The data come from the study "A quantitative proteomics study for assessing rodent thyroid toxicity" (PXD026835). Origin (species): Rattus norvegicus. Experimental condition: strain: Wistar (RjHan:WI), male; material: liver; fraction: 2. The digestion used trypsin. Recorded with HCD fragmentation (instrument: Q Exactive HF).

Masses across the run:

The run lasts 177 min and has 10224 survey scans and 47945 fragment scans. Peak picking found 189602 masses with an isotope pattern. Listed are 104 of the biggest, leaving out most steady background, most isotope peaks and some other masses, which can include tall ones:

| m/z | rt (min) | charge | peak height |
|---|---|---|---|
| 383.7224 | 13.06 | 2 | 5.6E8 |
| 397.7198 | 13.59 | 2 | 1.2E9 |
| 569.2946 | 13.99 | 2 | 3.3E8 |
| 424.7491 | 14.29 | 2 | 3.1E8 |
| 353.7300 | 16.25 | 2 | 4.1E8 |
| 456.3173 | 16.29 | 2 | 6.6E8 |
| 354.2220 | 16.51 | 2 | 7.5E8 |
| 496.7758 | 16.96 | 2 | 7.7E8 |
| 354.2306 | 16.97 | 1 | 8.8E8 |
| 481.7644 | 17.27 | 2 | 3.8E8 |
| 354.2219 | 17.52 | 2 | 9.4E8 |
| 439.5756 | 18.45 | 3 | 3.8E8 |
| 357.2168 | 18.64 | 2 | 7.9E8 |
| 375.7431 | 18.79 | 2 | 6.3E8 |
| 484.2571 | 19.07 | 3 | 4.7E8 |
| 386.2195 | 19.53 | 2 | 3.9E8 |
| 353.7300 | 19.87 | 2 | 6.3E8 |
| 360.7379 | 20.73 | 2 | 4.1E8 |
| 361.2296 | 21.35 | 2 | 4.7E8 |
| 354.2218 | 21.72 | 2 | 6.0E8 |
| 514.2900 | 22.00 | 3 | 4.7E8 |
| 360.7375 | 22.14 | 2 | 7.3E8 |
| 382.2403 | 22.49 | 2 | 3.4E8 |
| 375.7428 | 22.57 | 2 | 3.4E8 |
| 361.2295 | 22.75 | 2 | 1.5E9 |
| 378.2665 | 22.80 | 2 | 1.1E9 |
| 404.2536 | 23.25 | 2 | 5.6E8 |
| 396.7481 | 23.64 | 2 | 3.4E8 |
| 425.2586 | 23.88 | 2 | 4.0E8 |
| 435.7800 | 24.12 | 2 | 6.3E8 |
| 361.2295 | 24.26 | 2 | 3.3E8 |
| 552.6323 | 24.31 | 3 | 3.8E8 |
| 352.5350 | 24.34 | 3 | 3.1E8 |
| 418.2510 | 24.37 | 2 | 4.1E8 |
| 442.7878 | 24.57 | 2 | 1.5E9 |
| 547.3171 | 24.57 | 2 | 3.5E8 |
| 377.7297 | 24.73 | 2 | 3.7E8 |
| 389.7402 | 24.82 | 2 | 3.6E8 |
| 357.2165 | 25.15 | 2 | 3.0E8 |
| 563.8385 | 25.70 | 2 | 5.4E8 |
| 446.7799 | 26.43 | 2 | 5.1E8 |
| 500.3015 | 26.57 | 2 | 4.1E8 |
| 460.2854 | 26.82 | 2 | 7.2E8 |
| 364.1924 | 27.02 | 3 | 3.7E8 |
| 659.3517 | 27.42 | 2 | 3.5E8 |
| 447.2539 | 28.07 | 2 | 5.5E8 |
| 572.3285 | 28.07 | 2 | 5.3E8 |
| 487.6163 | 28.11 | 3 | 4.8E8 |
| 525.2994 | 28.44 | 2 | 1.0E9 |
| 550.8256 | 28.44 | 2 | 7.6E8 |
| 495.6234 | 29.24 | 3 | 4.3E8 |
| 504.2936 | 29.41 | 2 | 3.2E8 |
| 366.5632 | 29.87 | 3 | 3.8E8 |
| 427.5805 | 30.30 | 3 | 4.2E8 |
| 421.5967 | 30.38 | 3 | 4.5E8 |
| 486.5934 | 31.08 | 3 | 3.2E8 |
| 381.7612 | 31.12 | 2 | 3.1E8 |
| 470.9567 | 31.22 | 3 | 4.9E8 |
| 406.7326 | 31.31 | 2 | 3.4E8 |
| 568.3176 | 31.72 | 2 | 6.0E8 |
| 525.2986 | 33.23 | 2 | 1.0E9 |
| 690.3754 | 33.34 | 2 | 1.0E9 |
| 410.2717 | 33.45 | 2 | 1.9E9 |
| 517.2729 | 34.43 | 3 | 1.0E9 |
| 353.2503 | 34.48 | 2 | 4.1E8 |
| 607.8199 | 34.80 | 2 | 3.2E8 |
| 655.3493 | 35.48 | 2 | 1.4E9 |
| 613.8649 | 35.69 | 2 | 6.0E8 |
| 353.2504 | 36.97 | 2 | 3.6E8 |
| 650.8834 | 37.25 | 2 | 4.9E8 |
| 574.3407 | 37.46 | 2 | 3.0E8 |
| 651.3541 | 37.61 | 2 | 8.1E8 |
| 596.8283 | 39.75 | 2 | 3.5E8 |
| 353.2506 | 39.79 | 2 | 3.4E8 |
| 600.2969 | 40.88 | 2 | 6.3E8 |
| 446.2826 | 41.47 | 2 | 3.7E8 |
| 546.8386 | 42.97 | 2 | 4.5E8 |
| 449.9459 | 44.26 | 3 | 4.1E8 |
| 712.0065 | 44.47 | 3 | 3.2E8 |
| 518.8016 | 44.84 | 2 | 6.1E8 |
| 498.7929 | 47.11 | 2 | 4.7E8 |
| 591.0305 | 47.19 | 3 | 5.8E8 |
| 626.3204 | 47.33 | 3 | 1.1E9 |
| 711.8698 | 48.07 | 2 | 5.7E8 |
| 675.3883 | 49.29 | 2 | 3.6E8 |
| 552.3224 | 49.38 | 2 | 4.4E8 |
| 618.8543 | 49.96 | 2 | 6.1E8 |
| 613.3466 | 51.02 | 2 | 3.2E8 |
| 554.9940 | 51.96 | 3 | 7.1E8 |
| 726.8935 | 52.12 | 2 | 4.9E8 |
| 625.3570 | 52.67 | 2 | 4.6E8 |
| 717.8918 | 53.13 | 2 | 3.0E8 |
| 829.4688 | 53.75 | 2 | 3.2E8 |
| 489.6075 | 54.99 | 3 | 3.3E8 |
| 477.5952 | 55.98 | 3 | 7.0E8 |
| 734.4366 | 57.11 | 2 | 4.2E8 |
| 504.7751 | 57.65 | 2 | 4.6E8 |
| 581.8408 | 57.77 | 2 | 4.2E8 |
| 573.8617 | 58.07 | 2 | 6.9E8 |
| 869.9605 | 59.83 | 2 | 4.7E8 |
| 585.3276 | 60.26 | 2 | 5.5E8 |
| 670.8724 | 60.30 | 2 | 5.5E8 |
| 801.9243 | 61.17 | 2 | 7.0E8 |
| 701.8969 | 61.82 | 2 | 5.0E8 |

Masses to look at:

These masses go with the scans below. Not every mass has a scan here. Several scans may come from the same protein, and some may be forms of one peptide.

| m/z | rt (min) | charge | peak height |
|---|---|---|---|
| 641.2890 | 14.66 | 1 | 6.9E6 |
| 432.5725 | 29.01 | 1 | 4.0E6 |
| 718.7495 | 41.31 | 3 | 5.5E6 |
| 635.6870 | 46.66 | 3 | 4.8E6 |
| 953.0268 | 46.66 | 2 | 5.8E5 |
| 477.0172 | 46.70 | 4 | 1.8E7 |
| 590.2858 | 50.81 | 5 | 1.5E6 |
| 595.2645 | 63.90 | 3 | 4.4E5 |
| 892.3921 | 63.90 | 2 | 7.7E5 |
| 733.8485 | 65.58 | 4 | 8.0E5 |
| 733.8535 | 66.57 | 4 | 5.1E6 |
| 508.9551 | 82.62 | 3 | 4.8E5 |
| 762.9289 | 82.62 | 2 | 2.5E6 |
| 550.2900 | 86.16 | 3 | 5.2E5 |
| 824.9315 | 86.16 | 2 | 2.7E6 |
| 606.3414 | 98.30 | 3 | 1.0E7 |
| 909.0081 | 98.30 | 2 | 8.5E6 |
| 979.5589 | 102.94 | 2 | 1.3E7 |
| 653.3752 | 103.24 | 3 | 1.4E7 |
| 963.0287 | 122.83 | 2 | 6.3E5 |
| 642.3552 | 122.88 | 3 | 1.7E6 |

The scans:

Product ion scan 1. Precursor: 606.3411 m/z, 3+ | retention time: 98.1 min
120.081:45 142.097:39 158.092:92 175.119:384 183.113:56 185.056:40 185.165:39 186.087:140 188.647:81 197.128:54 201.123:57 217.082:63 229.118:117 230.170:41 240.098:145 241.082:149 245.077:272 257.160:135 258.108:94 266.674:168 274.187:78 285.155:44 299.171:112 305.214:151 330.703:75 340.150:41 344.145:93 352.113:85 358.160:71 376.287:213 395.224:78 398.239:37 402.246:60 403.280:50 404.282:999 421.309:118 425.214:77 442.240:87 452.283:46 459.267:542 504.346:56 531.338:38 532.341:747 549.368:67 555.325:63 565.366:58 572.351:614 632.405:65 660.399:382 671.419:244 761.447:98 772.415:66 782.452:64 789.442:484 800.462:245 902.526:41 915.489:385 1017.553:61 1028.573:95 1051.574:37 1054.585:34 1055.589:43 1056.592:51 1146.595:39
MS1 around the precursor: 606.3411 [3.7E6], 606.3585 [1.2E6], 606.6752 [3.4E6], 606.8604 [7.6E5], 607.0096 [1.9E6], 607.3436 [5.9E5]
Fragment annotation: 175.119 y_1; 274.187 y_2; 402.246 y_3; 459.267 y_4; 572.351 y_5; 671.419 y_6; 800.462 y_7; 915.489 y_8; 1028.573 y_9; 404.282 b_1; 532.341 b_2; 660.399 b_3; 789.442 b_4; 902.526 b_5; 1017.553 b_6; 1146.595 b_7; 158.092 y_1-NH3; 257.160 y_2-NH3; 442.240 y_4-NH3; 555.325 y_5-NH3; 782.452 y_7-H2O; 772.415 b_4-NH3; 376.287 a_1; 504.346 a_2; 632.405 a_3; 761.447 a_4; 186.087 int(GQ); 201.123 int(ID-CO); 217.082 int(DE-CO); 229.118 int(ID); 240.098 int(QE-H2O); 245.077 int(DE); 258.108 int(QE); 285.155 int(GQV); 299.171 int(IGQ); 340.150 int(EID-H2O); 344.145 int(DEV); 358.160 int(EID); 398.239 int(VIGQ); 305.214 intact tag
Plausible peptides:
1. [+304.2071]-VQQEIDEVIGQVR (99%)

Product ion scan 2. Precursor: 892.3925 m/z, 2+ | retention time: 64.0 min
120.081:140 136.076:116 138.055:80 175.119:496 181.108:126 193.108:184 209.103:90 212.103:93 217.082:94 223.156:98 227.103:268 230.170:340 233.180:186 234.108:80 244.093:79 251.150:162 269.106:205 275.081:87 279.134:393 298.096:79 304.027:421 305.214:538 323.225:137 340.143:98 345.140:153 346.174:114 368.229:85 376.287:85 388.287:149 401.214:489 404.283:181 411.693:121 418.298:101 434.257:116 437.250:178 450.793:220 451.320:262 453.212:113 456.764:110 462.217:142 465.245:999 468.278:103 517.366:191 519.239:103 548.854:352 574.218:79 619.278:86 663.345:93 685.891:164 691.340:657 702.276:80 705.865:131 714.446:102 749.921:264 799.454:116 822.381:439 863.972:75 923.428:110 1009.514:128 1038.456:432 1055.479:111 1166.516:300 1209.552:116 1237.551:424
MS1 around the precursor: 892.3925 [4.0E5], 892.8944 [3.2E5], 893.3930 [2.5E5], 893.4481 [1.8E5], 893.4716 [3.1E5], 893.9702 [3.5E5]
Fragment annotation: 279.134 y_2; 465.245 b_1; 691.340 b_3; 822.381 b_4; 923.428 b_5; 1038.456 b_6; 1166.516 b_7; 1237.551 b_8; 437.250 a_1; 663.345 a_3; 1209.552 a_8; 340.143 int(AHM); 345.140 int(TDQ); 574.218 int(PEMTD); 702.276 int(PEMTDQ); 136.076 Y immonium; 305.214 intact tag
Plausible peptides:
1. [+304.2071]-C[+57.0215]PEMTDQAHMPY (99%)

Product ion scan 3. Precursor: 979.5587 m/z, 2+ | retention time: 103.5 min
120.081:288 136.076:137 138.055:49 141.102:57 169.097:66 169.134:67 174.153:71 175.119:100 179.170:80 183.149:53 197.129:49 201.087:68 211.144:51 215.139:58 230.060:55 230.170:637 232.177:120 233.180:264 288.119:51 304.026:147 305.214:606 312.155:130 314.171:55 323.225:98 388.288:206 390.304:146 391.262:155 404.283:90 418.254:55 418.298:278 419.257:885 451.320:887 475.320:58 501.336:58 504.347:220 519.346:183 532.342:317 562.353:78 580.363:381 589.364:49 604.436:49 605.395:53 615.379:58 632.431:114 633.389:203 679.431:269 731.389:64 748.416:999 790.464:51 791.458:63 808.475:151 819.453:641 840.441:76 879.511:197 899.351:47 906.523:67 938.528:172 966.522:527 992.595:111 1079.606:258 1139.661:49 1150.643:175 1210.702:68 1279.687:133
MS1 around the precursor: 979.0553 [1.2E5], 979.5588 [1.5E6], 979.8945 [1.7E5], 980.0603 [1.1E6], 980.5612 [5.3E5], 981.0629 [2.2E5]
Fragment annotation: 451.320 y_1; 580.363 y_2; 679.431 y_3; 808.475 y_4; 879.511 y_5; 992.595 y_6; 1139.661 y_7; 1210.702 y_8; 419.257 b_1; 532.342 b_2; 633.389 b_3; 748.416 b_4; 819.453 b_5; 966.522 b_6; 1079.606 b_7; 1150.643 b_8; 1279.687 b_9; 562.353 y_2-H2O; 790.464 y_4-H2O; 615.379 b_3-H2O; 731.389 b_4-NH3; 391.262 a_1; 504.347 a_2; 605.395 a_3; 791.458 a_5; 938.528 a_6; 197.129 int(LT-H2O); 201.087 int(AE); 215.139 int(LT); 288.119 int(TDA); 314.171 int(LAE); 120.081 F immonium; 305.214 intact tag
Plausible peptides:
1. [+304.2071]-NLTDAFLAEVEK[+304.2071] (99%)

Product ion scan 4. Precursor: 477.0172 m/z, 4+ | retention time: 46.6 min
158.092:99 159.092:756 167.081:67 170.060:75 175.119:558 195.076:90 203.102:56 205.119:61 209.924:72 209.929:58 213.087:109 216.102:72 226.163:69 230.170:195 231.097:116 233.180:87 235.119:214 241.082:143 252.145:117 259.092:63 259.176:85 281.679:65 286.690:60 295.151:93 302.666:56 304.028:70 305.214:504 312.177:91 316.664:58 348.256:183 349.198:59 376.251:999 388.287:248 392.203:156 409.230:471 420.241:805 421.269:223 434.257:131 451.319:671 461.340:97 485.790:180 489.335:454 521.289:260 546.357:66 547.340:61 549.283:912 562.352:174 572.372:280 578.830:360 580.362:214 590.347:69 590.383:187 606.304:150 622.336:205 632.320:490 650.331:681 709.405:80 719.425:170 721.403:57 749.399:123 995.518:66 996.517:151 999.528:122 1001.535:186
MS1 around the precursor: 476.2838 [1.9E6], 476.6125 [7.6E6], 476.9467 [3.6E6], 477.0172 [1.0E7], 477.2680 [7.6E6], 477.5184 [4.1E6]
Fragment annotation: 175.119 y_1; 312.177 y_2; 409.230 y_3; 205.119 y_3++; 421.269 y_4++; 485.790 y_5++; 578.830 y_6++; 420.241 b_1; 549.283 b_2; 650.331 b_3; 749.399 b_4; 158.092 y_1-NH3; 295.151 y_2-NH3; 392.203 y_3-NH3; 632.320 b_3-H2O; 521.289 a_2; 622.336 a_3; 721.403 a_4; 203.102 int(ET-CO); 213.087 int(ET-H2O); 231.097 int(ET); 235.119 int(PH); 562.352 int(EK[+304.2071]); 159.092 W immonium; 305.214 intact tag
Plausible peptides:
1. [+304.2071]-DETVWEK[+304.2071]PHR (99%)

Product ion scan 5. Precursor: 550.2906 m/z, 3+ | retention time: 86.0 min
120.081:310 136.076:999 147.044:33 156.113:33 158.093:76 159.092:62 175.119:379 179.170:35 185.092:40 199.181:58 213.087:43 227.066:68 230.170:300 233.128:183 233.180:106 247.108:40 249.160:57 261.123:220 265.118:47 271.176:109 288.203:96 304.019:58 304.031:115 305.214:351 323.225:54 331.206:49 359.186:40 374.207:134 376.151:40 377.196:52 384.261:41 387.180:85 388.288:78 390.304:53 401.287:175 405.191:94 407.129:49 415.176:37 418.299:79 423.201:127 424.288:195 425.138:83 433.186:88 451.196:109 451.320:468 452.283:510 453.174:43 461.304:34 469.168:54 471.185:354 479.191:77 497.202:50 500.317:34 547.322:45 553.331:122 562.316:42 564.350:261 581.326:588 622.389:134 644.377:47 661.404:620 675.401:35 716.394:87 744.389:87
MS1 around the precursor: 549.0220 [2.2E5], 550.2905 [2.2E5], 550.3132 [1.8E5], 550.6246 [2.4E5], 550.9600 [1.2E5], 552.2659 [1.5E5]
Fragment annotation: 175.119 y_1; 288.203 y_2; 401.287 y_3; 564.350 y_4; 661.404 y_5; 331.206 y_5++; 452.283 b_1; 581.326 b_2; 744.389 b_3; 158.093 y_1-NH3; 271.176 y_2-NH3; 384.261 y_3-NH3; 547.322 y_4-NH3; 644.377 y_5-NH3; 424.288 a_1; 553.331 a_2; 716.394 a_3; 185.092 int(DP-CO); 213.087 int(DP); 233.128 int(PY-CO); 261.123 int(PY); 374.207 int(PYL); 376.151 int(DPY); 120.081 F immonium; 136.076 Y immonium; 305.214 intact tag
Plausible peptides:
1. [+304.2071]-FEYEDPYLIR (99%)

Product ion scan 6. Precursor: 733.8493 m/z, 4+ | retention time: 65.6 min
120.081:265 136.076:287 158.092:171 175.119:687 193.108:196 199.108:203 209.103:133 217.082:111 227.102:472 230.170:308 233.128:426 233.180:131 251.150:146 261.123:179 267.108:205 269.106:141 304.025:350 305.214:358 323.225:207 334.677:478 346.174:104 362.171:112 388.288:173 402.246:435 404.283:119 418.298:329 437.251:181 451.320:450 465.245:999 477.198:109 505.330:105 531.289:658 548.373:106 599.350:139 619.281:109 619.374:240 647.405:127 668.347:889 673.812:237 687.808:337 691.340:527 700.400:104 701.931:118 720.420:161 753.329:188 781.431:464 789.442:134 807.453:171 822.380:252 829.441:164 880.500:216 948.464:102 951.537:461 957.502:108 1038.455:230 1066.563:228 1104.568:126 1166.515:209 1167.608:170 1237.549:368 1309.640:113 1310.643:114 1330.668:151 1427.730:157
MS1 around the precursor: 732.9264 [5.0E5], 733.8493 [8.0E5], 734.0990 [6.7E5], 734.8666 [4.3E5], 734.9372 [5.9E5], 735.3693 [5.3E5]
Compared with scan 2, the neutral mass is about 1148.60 Da heavier. Shared peaks include that scan's b_1, b_3, b_4, b_6, b_7 and b_8. Shifted by that mass: that scan's y_2 to 1427.730 (y_12 here).
Fragment annotation: 175.119 y_1; 402.246 y_3; 531.289 y_4; 668.347 y_5; 334.677 y_5++; 781.431 y_6; 880.500 y_7; 951.537 y_8; 1066.563 y_9; 1167.608 y_10; 1330.668 y_11; 1427.730 y_12; 465.245 b_1; 691.340 b_3; 822.380 b_4; 1038.455 b_6; 1166.515 b_7; 1237.549 b_8; 687.808 b_9++; 753.329 b_10++; 158.092 y_1-NH3; 437.251 a_1; 199.108 int(PE-CO); 209.103 int(AH); 217.082 int(TD); 227.102 int(PE); 233.128 int(PY-CO); 251.150 int(IH); 261.123 int(PY); 267.108 int(HE); 269.106 int(HM); 362.171 int(PYT); 477.198 int(PYTN[+0.9840]); 136.076 Y immonium; 305.214 intact tag
Plausible peptides:
1. [+304.2071]-C[+57.0215]PEMTDQAHMPYTN[+0.9840]AVIHEVQR (99%)

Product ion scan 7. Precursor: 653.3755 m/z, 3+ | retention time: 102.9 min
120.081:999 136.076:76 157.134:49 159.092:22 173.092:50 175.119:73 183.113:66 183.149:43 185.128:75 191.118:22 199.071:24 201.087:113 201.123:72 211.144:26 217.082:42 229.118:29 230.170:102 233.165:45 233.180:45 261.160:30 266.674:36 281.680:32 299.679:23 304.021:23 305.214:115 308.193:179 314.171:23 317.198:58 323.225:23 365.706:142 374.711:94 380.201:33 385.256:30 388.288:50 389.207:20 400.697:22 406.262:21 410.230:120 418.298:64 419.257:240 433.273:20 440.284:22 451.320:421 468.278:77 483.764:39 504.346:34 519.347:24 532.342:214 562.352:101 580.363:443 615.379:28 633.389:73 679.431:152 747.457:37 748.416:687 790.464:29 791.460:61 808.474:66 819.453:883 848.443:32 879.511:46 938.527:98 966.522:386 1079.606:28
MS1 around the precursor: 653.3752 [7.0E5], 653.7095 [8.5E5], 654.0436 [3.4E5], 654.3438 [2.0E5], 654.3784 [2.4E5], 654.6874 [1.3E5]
Same neutral mass as scan 3, in a different charge state. The peaks in common include scan 3's b_5, b_6, b_7, y_1, y_2, y_3, y_4 and y_5.
Fragment annotation: 451.320 y_1; 580.363 y_2; 679.431 y_3; 808.474 y_4; 879.511 y_5; 419.257 b_1; 532.342 b_2; 633.389 b_3; 748.416 b_4; 819.453 b_5; 966.522 b_6; 1079.606 b_7; 562.352 y_2-H2O; 281.680 y_2-H2O++; 790.464 y_4-H2O; 615.379 b_3-H2O; 504.346 a_2; 791.460 a_5; 938.527 a_6; 157.134 int(LA-CO); 173.092 int(AE-CO); 185.128 int(LA); 199.071 int(TD-H2O); 201.087 int(AE); 201.123 int(EV-CO); 217.082 int(TD); 229.118 int(EV); 233.165 int(FL-CO); 261.160 int(FL); 314.171 int(LAE); 120.081 F immonium; 305.214 intact tag
Plausible peptides:
1. [+304.2071]-NLTDAFLAEVEK[+304.2071] (99%)

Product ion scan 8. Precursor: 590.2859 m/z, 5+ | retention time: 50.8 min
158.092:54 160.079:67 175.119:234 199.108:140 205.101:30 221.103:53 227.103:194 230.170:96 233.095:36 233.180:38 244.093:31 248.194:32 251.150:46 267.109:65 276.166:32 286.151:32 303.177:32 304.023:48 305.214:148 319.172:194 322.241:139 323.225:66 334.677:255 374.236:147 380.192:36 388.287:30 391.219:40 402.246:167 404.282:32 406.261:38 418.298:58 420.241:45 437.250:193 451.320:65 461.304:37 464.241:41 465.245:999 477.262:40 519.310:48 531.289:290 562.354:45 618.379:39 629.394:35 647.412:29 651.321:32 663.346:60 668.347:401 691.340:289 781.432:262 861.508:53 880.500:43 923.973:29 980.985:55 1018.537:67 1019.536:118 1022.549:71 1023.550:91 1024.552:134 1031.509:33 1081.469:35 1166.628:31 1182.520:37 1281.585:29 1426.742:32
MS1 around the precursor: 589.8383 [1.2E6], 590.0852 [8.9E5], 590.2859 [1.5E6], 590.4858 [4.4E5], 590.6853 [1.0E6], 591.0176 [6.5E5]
Against scan 6, this peptide measures about 15.03 Da heavier. Recurring here: that scan's b_3, y_1, y_3, y_4, y_5, y_5++, y_6 and y_7.
Fragment annotation: 175.119 y_1; 303.177 y_2; 402.246 y_3; 531.289 y_4; 668.347 y_5; 334.677 y_5++; 781.432 y_6; 391.219 y_6++; 880.500 y_7; 1166.628 y_10; 1426.742 y_12; 465.245 b_1; 691.340 b_3; 1182.520 b_7; 158.092 y_1-NH3; 286.151 y_2-NH3; 651.321 y_5-NH3; 437.250 a_1; 663.346 a_3; 199.108 int(PE-CO); 227.103 int(PE); 244.093 int(DQ); 251.150 int(IH); 267.109 int(HE); 380.192 int(IHE); 305.214 intact tag
Plausible peptides:
1. [+304.2071]-C[+57.0215]PEM[+15.9949]TDQAHMPYTNAVIHEVQR (65%)
2. [+304.2071]-C[+57.0215]PEMTDQAHM[+15.9949]PYTNAVIHEVQR (25%)
These differ only in where the modification sits.

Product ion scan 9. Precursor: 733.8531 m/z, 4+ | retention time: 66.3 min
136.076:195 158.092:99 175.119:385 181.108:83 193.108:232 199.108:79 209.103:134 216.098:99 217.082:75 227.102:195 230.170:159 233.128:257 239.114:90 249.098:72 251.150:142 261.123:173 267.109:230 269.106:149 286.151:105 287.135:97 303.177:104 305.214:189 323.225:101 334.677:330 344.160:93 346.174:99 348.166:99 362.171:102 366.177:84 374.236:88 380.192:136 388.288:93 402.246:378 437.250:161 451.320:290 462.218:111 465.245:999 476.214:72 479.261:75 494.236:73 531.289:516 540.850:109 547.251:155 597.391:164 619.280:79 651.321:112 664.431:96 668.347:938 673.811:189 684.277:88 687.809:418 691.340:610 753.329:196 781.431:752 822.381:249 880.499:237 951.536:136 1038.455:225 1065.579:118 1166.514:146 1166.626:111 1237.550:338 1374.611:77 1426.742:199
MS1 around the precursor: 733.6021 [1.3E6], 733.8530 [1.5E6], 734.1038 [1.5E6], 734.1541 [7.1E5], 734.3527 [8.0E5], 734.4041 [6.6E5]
Fragment annotation: 175.119 y_1; 303.177 y_2; 402.246 y_3; 531.289 y_4; 668.347 y_5; 334.677 y_5++; 781.431 y_6; 880.499 y_7; 951.536 y_8; 1065.579 y_9; 1166.626 y_10; 1426.742 y_12; 465.245 b_1; 691.340 b_3; 822.381 b_4; 1038.455 b_6; 1166.514 b_7; 1237.550 b_8; 1374.611 b_9; 687.809 b_9++; 753.329 b_10++; 158.092 y_1-NH3; 286.151 y_2-NH3; 651.321 y_5-NH3; 437.250 a_1; 181.108 int(AH-CO); 199.108 int(PE-CO); 209.103 int(AH); 216.098 int(TN); 217.082 int(TD); 227.102 int(PE); 233.128 int(PY-CO); 239.114 int(HE-CO); 249.098 int(HE-H2O); 251.150 int(IH); 261.123 int(PY); 267.109 int(HE); 269.106 int(HM); 287.135 int(TNA); 344.160 int(PYT-H2O); 348.166 int(HEV-H2O); 362.171 int(PYT); 366.177 int(HEV); 380.192 int(IHE); 476.214 int(PYTN); 479.261 int(VIHE); 494.236 int(HEVQ); 547.251 int(PYTNA); 136.076 Y immonium; 305.214 intact tag
Plausible peptides:
1. [+304.2071]-C[+57.0215]PEMTDQAHMPYTNAVIHEVQR at M+1 (99%)

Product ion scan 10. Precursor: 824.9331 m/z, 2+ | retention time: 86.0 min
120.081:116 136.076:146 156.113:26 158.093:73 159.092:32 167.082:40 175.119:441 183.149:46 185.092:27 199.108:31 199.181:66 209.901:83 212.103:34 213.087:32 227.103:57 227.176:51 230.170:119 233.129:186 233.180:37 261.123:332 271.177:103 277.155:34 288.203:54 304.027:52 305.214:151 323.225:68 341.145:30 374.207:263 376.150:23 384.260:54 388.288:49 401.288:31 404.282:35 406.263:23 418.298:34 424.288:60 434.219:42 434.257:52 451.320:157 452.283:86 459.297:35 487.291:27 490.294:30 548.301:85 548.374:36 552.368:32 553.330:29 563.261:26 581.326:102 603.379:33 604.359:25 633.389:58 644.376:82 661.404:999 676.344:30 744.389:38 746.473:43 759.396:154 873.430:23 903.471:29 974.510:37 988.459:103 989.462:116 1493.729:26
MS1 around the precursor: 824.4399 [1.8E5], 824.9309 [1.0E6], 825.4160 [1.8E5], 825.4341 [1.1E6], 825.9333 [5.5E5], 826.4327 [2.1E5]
The same neutral mass as scan 5, in a different charge state and at about the same time. The peaks in common include that scan's b_1, b_2, b_3, y_1, y_2, y_3 and y_5.
Fragment annotation: 175.119 y_1; 288.203 y_2; 401.288 y_3; 661.404 y_5; 452.283 b_1; 581.326 b_2; 744.389 b_3; 873.430 b_4; 988.459 b_5; 158.093 y_1-NH3; 271.177 y_2-NH3; 384.260 y_3-NH3; 644.376 y_5-NH3; 424.288 a_1; 553.330 a_2; 185.092 int(DP-CO); 199.181 int(LI-CO); 213.087 int(DP); 227.176 int(LI); 233.129 int(PY-CO); 261.123 int(PY); 277.155 int(YL); 374.207 int(PYL); 376.150 int(DPY); 487.291 int(PYLI); 120.081 F immonium; 136.076 Y immonium; 305.214 intact tag; 989.462 b_5 isotope
Plausible peptides:
1. [+304.2071]-FEYEDPYLIR (99%)

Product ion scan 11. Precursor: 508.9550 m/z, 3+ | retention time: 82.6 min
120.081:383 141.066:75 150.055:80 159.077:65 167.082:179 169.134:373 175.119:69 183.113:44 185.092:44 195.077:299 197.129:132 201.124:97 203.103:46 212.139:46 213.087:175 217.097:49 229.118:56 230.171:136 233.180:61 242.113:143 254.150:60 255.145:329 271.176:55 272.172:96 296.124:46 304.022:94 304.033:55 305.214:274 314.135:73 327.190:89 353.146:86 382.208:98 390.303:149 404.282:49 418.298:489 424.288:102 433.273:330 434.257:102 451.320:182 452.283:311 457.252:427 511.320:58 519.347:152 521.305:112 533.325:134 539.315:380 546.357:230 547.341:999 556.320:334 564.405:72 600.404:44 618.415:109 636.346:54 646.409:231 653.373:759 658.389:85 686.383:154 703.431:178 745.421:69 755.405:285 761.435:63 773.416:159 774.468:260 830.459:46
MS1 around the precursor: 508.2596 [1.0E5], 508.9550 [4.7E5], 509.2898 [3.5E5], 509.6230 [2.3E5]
Fragment annotation: 175.119 y_1; 272.172 y_2; 457.252 y_4; 556.320 y_5; 653.373 y_6; 327.190 y_6++; 452.283 b_1; 539.315 b_2; 686.383 b_3; 773.416 b_4; 255.145 y_2-NH3; 636.346 y_6-NH3; 521.305 b_2-H2O; 755.405 b_4-H2O; 424.288 a_1; 511.320 a_2; 658.389 a_3; 745.421 a_4; 254.150 int(PVG); 382.208 int(PVGQ); 120.081 F immonium; 305.214 intact tag
Plausible peptides:
1. [+304.2071]-FSFSVPVGQPR (99%)

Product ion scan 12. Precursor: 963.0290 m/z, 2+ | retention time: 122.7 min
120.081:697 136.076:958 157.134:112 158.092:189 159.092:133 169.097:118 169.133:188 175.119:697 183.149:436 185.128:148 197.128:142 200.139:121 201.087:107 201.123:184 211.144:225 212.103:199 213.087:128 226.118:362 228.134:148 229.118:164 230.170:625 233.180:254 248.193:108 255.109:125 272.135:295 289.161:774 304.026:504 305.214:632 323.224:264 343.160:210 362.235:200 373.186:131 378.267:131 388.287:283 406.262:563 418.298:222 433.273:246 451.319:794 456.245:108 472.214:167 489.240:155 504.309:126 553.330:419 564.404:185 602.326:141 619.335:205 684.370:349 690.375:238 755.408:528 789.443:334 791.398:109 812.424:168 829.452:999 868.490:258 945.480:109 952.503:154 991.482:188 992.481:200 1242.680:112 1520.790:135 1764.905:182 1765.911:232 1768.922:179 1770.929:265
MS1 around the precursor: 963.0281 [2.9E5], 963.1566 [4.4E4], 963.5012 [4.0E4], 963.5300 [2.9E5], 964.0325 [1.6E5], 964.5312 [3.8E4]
Fragment annotation: 175.119 y_1; 289.161 y_2; 489.240 y_4; 602.326 y_5; 829.452 y_7; 406.262 b_1; 553.330 b_2; 684.370 b_3; 755.408 b_4; 868.490 b_5; 158.092 y_1-NH3; 272.135 y_2-NH3; 472.214 y_4-NH3; 812.424 y_7-NH3; 378.267 a_1; 343.160 int(LDN); 456.245 int(LLDN); 120.081 F immonium; 305.214 intact tag
Plausible peptides:
1. [+304.2071]-TFMALLDNLLAENR (99%)

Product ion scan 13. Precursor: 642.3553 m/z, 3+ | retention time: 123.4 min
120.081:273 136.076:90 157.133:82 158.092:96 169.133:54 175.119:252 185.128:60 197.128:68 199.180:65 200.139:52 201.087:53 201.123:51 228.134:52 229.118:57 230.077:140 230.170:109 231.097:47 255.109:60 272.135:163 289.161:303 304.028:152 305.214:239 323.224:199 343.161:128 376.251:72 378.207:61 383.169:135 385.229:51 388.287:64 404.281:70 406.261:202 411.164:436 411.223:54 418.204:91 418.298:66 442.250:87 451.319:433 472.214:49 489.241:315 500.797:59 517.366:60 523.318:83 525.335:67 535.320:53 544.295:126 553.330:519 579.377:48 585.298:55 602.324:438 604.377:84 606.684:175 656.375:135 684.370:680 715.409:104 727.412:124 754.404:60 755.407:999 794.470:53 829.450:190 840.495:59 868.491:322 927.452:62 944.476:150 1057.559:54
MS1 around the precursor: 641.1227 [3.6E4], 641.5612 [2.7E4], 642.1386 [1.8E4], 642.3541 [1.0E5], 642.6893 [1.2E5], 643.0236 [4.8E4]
Same neutral mass as scan 12, at another charge. The peaks in common include scan 12's b_3, b_4, b_5, y_1, y_2, y_4, y_5 and y_7.
Fragment annotation: 175.119 y_1; 289.161 y_2; 418.204 y_3; 489.241 y_4; 602.324 y_5; 715.409 y_6; 829.450 y_7; 944.476 y_8; 1057.559 y_9; 406.261 b_1; 553.330 b_2; 684.370 b_3; 755.407 b_4; 868.491 b_5; 158.092 y_1-NH3; 272.135 y_2-NH3; 472.214 y_4-NH3; 585.298 y_5-NH3; 927.452 y_8-NH3; 535.320 b_2-H2O; 525.335 a_2; 656.375 a_3; 727.412 a_4; 840.495 a_5; 157.133 int(AL-CO); 185.128 int(AL); 200.139 int(NL-CO); 201.087 int(AE); 201.123 int(LD-CO); 228.134 int(NL); 229.118 int(LD); 230.077 int(DN); 343.161 int(LDN); 120.081 F immonium; 305.214 intact tag
Plausible peptides:
1. [+304.2071]-TFMALLDNLLAENR (99%)

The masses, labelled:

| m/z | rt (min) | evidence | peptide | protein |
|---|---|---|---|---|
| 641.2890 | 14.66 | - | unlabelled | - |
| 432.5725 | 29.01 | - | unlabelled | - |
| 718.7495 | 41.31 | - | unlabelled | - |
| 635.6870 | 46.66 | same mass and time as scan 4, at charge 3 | [+304.2071]-DETVWEK[+304.2071]PHR | Cyp2d1 |
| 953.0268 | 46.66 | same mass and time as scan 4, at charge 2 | [+304.2071]-DETVWEK[+304.2071]PHR | Cyp2d1 |
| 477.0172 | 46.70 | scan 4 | [+304.2071]-DETVWEK[+304.2071]PHR | Cyp2d1 |
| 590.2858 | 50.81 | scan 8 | [+304.2071]-C[+57.0215]PEM[+15.9949]TDQAHMPYTNAVIHEVQR (site uncertain) | Cyp2d1 (or a close relative) |
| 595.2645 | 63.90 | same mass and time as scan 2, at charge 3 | [+304.2071]-C[+57.0215]PEMTDQAHMPY | Cyp2d1 (or a close relative) |
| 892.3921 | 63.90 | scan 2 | [+304.2071]-C[+57.0215]PEMTDQAHMPY | Cyp2d1 (or a close relative) |
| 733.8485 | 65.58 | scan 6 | [+304.2071]-C[+57.0215]PEMTDQAHMPYTN[+0.9840]AVIHEVQR | Cyp2d1 (or a close relative) |
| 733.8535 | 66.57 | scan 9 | [+304.2071]-C[+57.0215]PEMTDQAHMPYTNAVIHEVQR at M+1 | Cyp2d1 (or a close relative) |
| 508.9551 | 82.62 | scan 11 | [+304.2071]-FSFSVPVGQPR | Cyp2d1 |
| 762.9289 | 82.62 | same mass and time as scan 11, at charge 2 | [+304.2071]-FSFSVPVGQPR | Cyp2d1 |
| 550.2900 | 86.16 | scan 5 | [+304.2071]-FEYEDPYLIR | Cyp2d1 (or a close relative) |
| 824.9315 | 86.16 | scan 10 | [+304.2071]-FEYEDPYLIR | Cyp2d1 (or a close relative) |
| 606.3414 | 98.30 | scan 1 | [+304.2071]-VQQEIDEVIGQVR | Cyp2d1 (or a close relative) |
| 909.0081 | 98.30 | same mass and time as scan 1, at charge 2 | [+304.2071]-VQQEIDEVIGQVR | Cyp2d1 (or a close relative) |
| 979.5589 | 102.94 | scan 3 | [+304.2071]-NLTDAFLAEVEK[+304.2071] | Cyp2d1 (or a close relative) |
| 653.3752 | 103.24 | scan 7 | [+304.2071]-NLTDAFLAEVEK[+304.2071] | Cyp2d1 (or a close relative) |
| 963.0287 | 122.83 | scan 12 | [+304.2071]-TFMALLDNLLAENR | Cyp2d1 |
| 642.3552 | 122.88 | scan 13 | [+304.2071]-TFMALLDNLLAENR | Cyp2d1 |

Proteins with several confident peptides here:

- Scans 1, 2, 3, 4, 5, 6, 7, 8, 9, 10, 11, 12 and 13: 8 peptides of Cytochrome P450 2D1 (Cyp2d1, P10633). These scans cover residues 198-207, 249-262, 273-284, 334-368, 408-417 and 467-477 of its 504 residues. 5 of the peptides could also come from a close relative.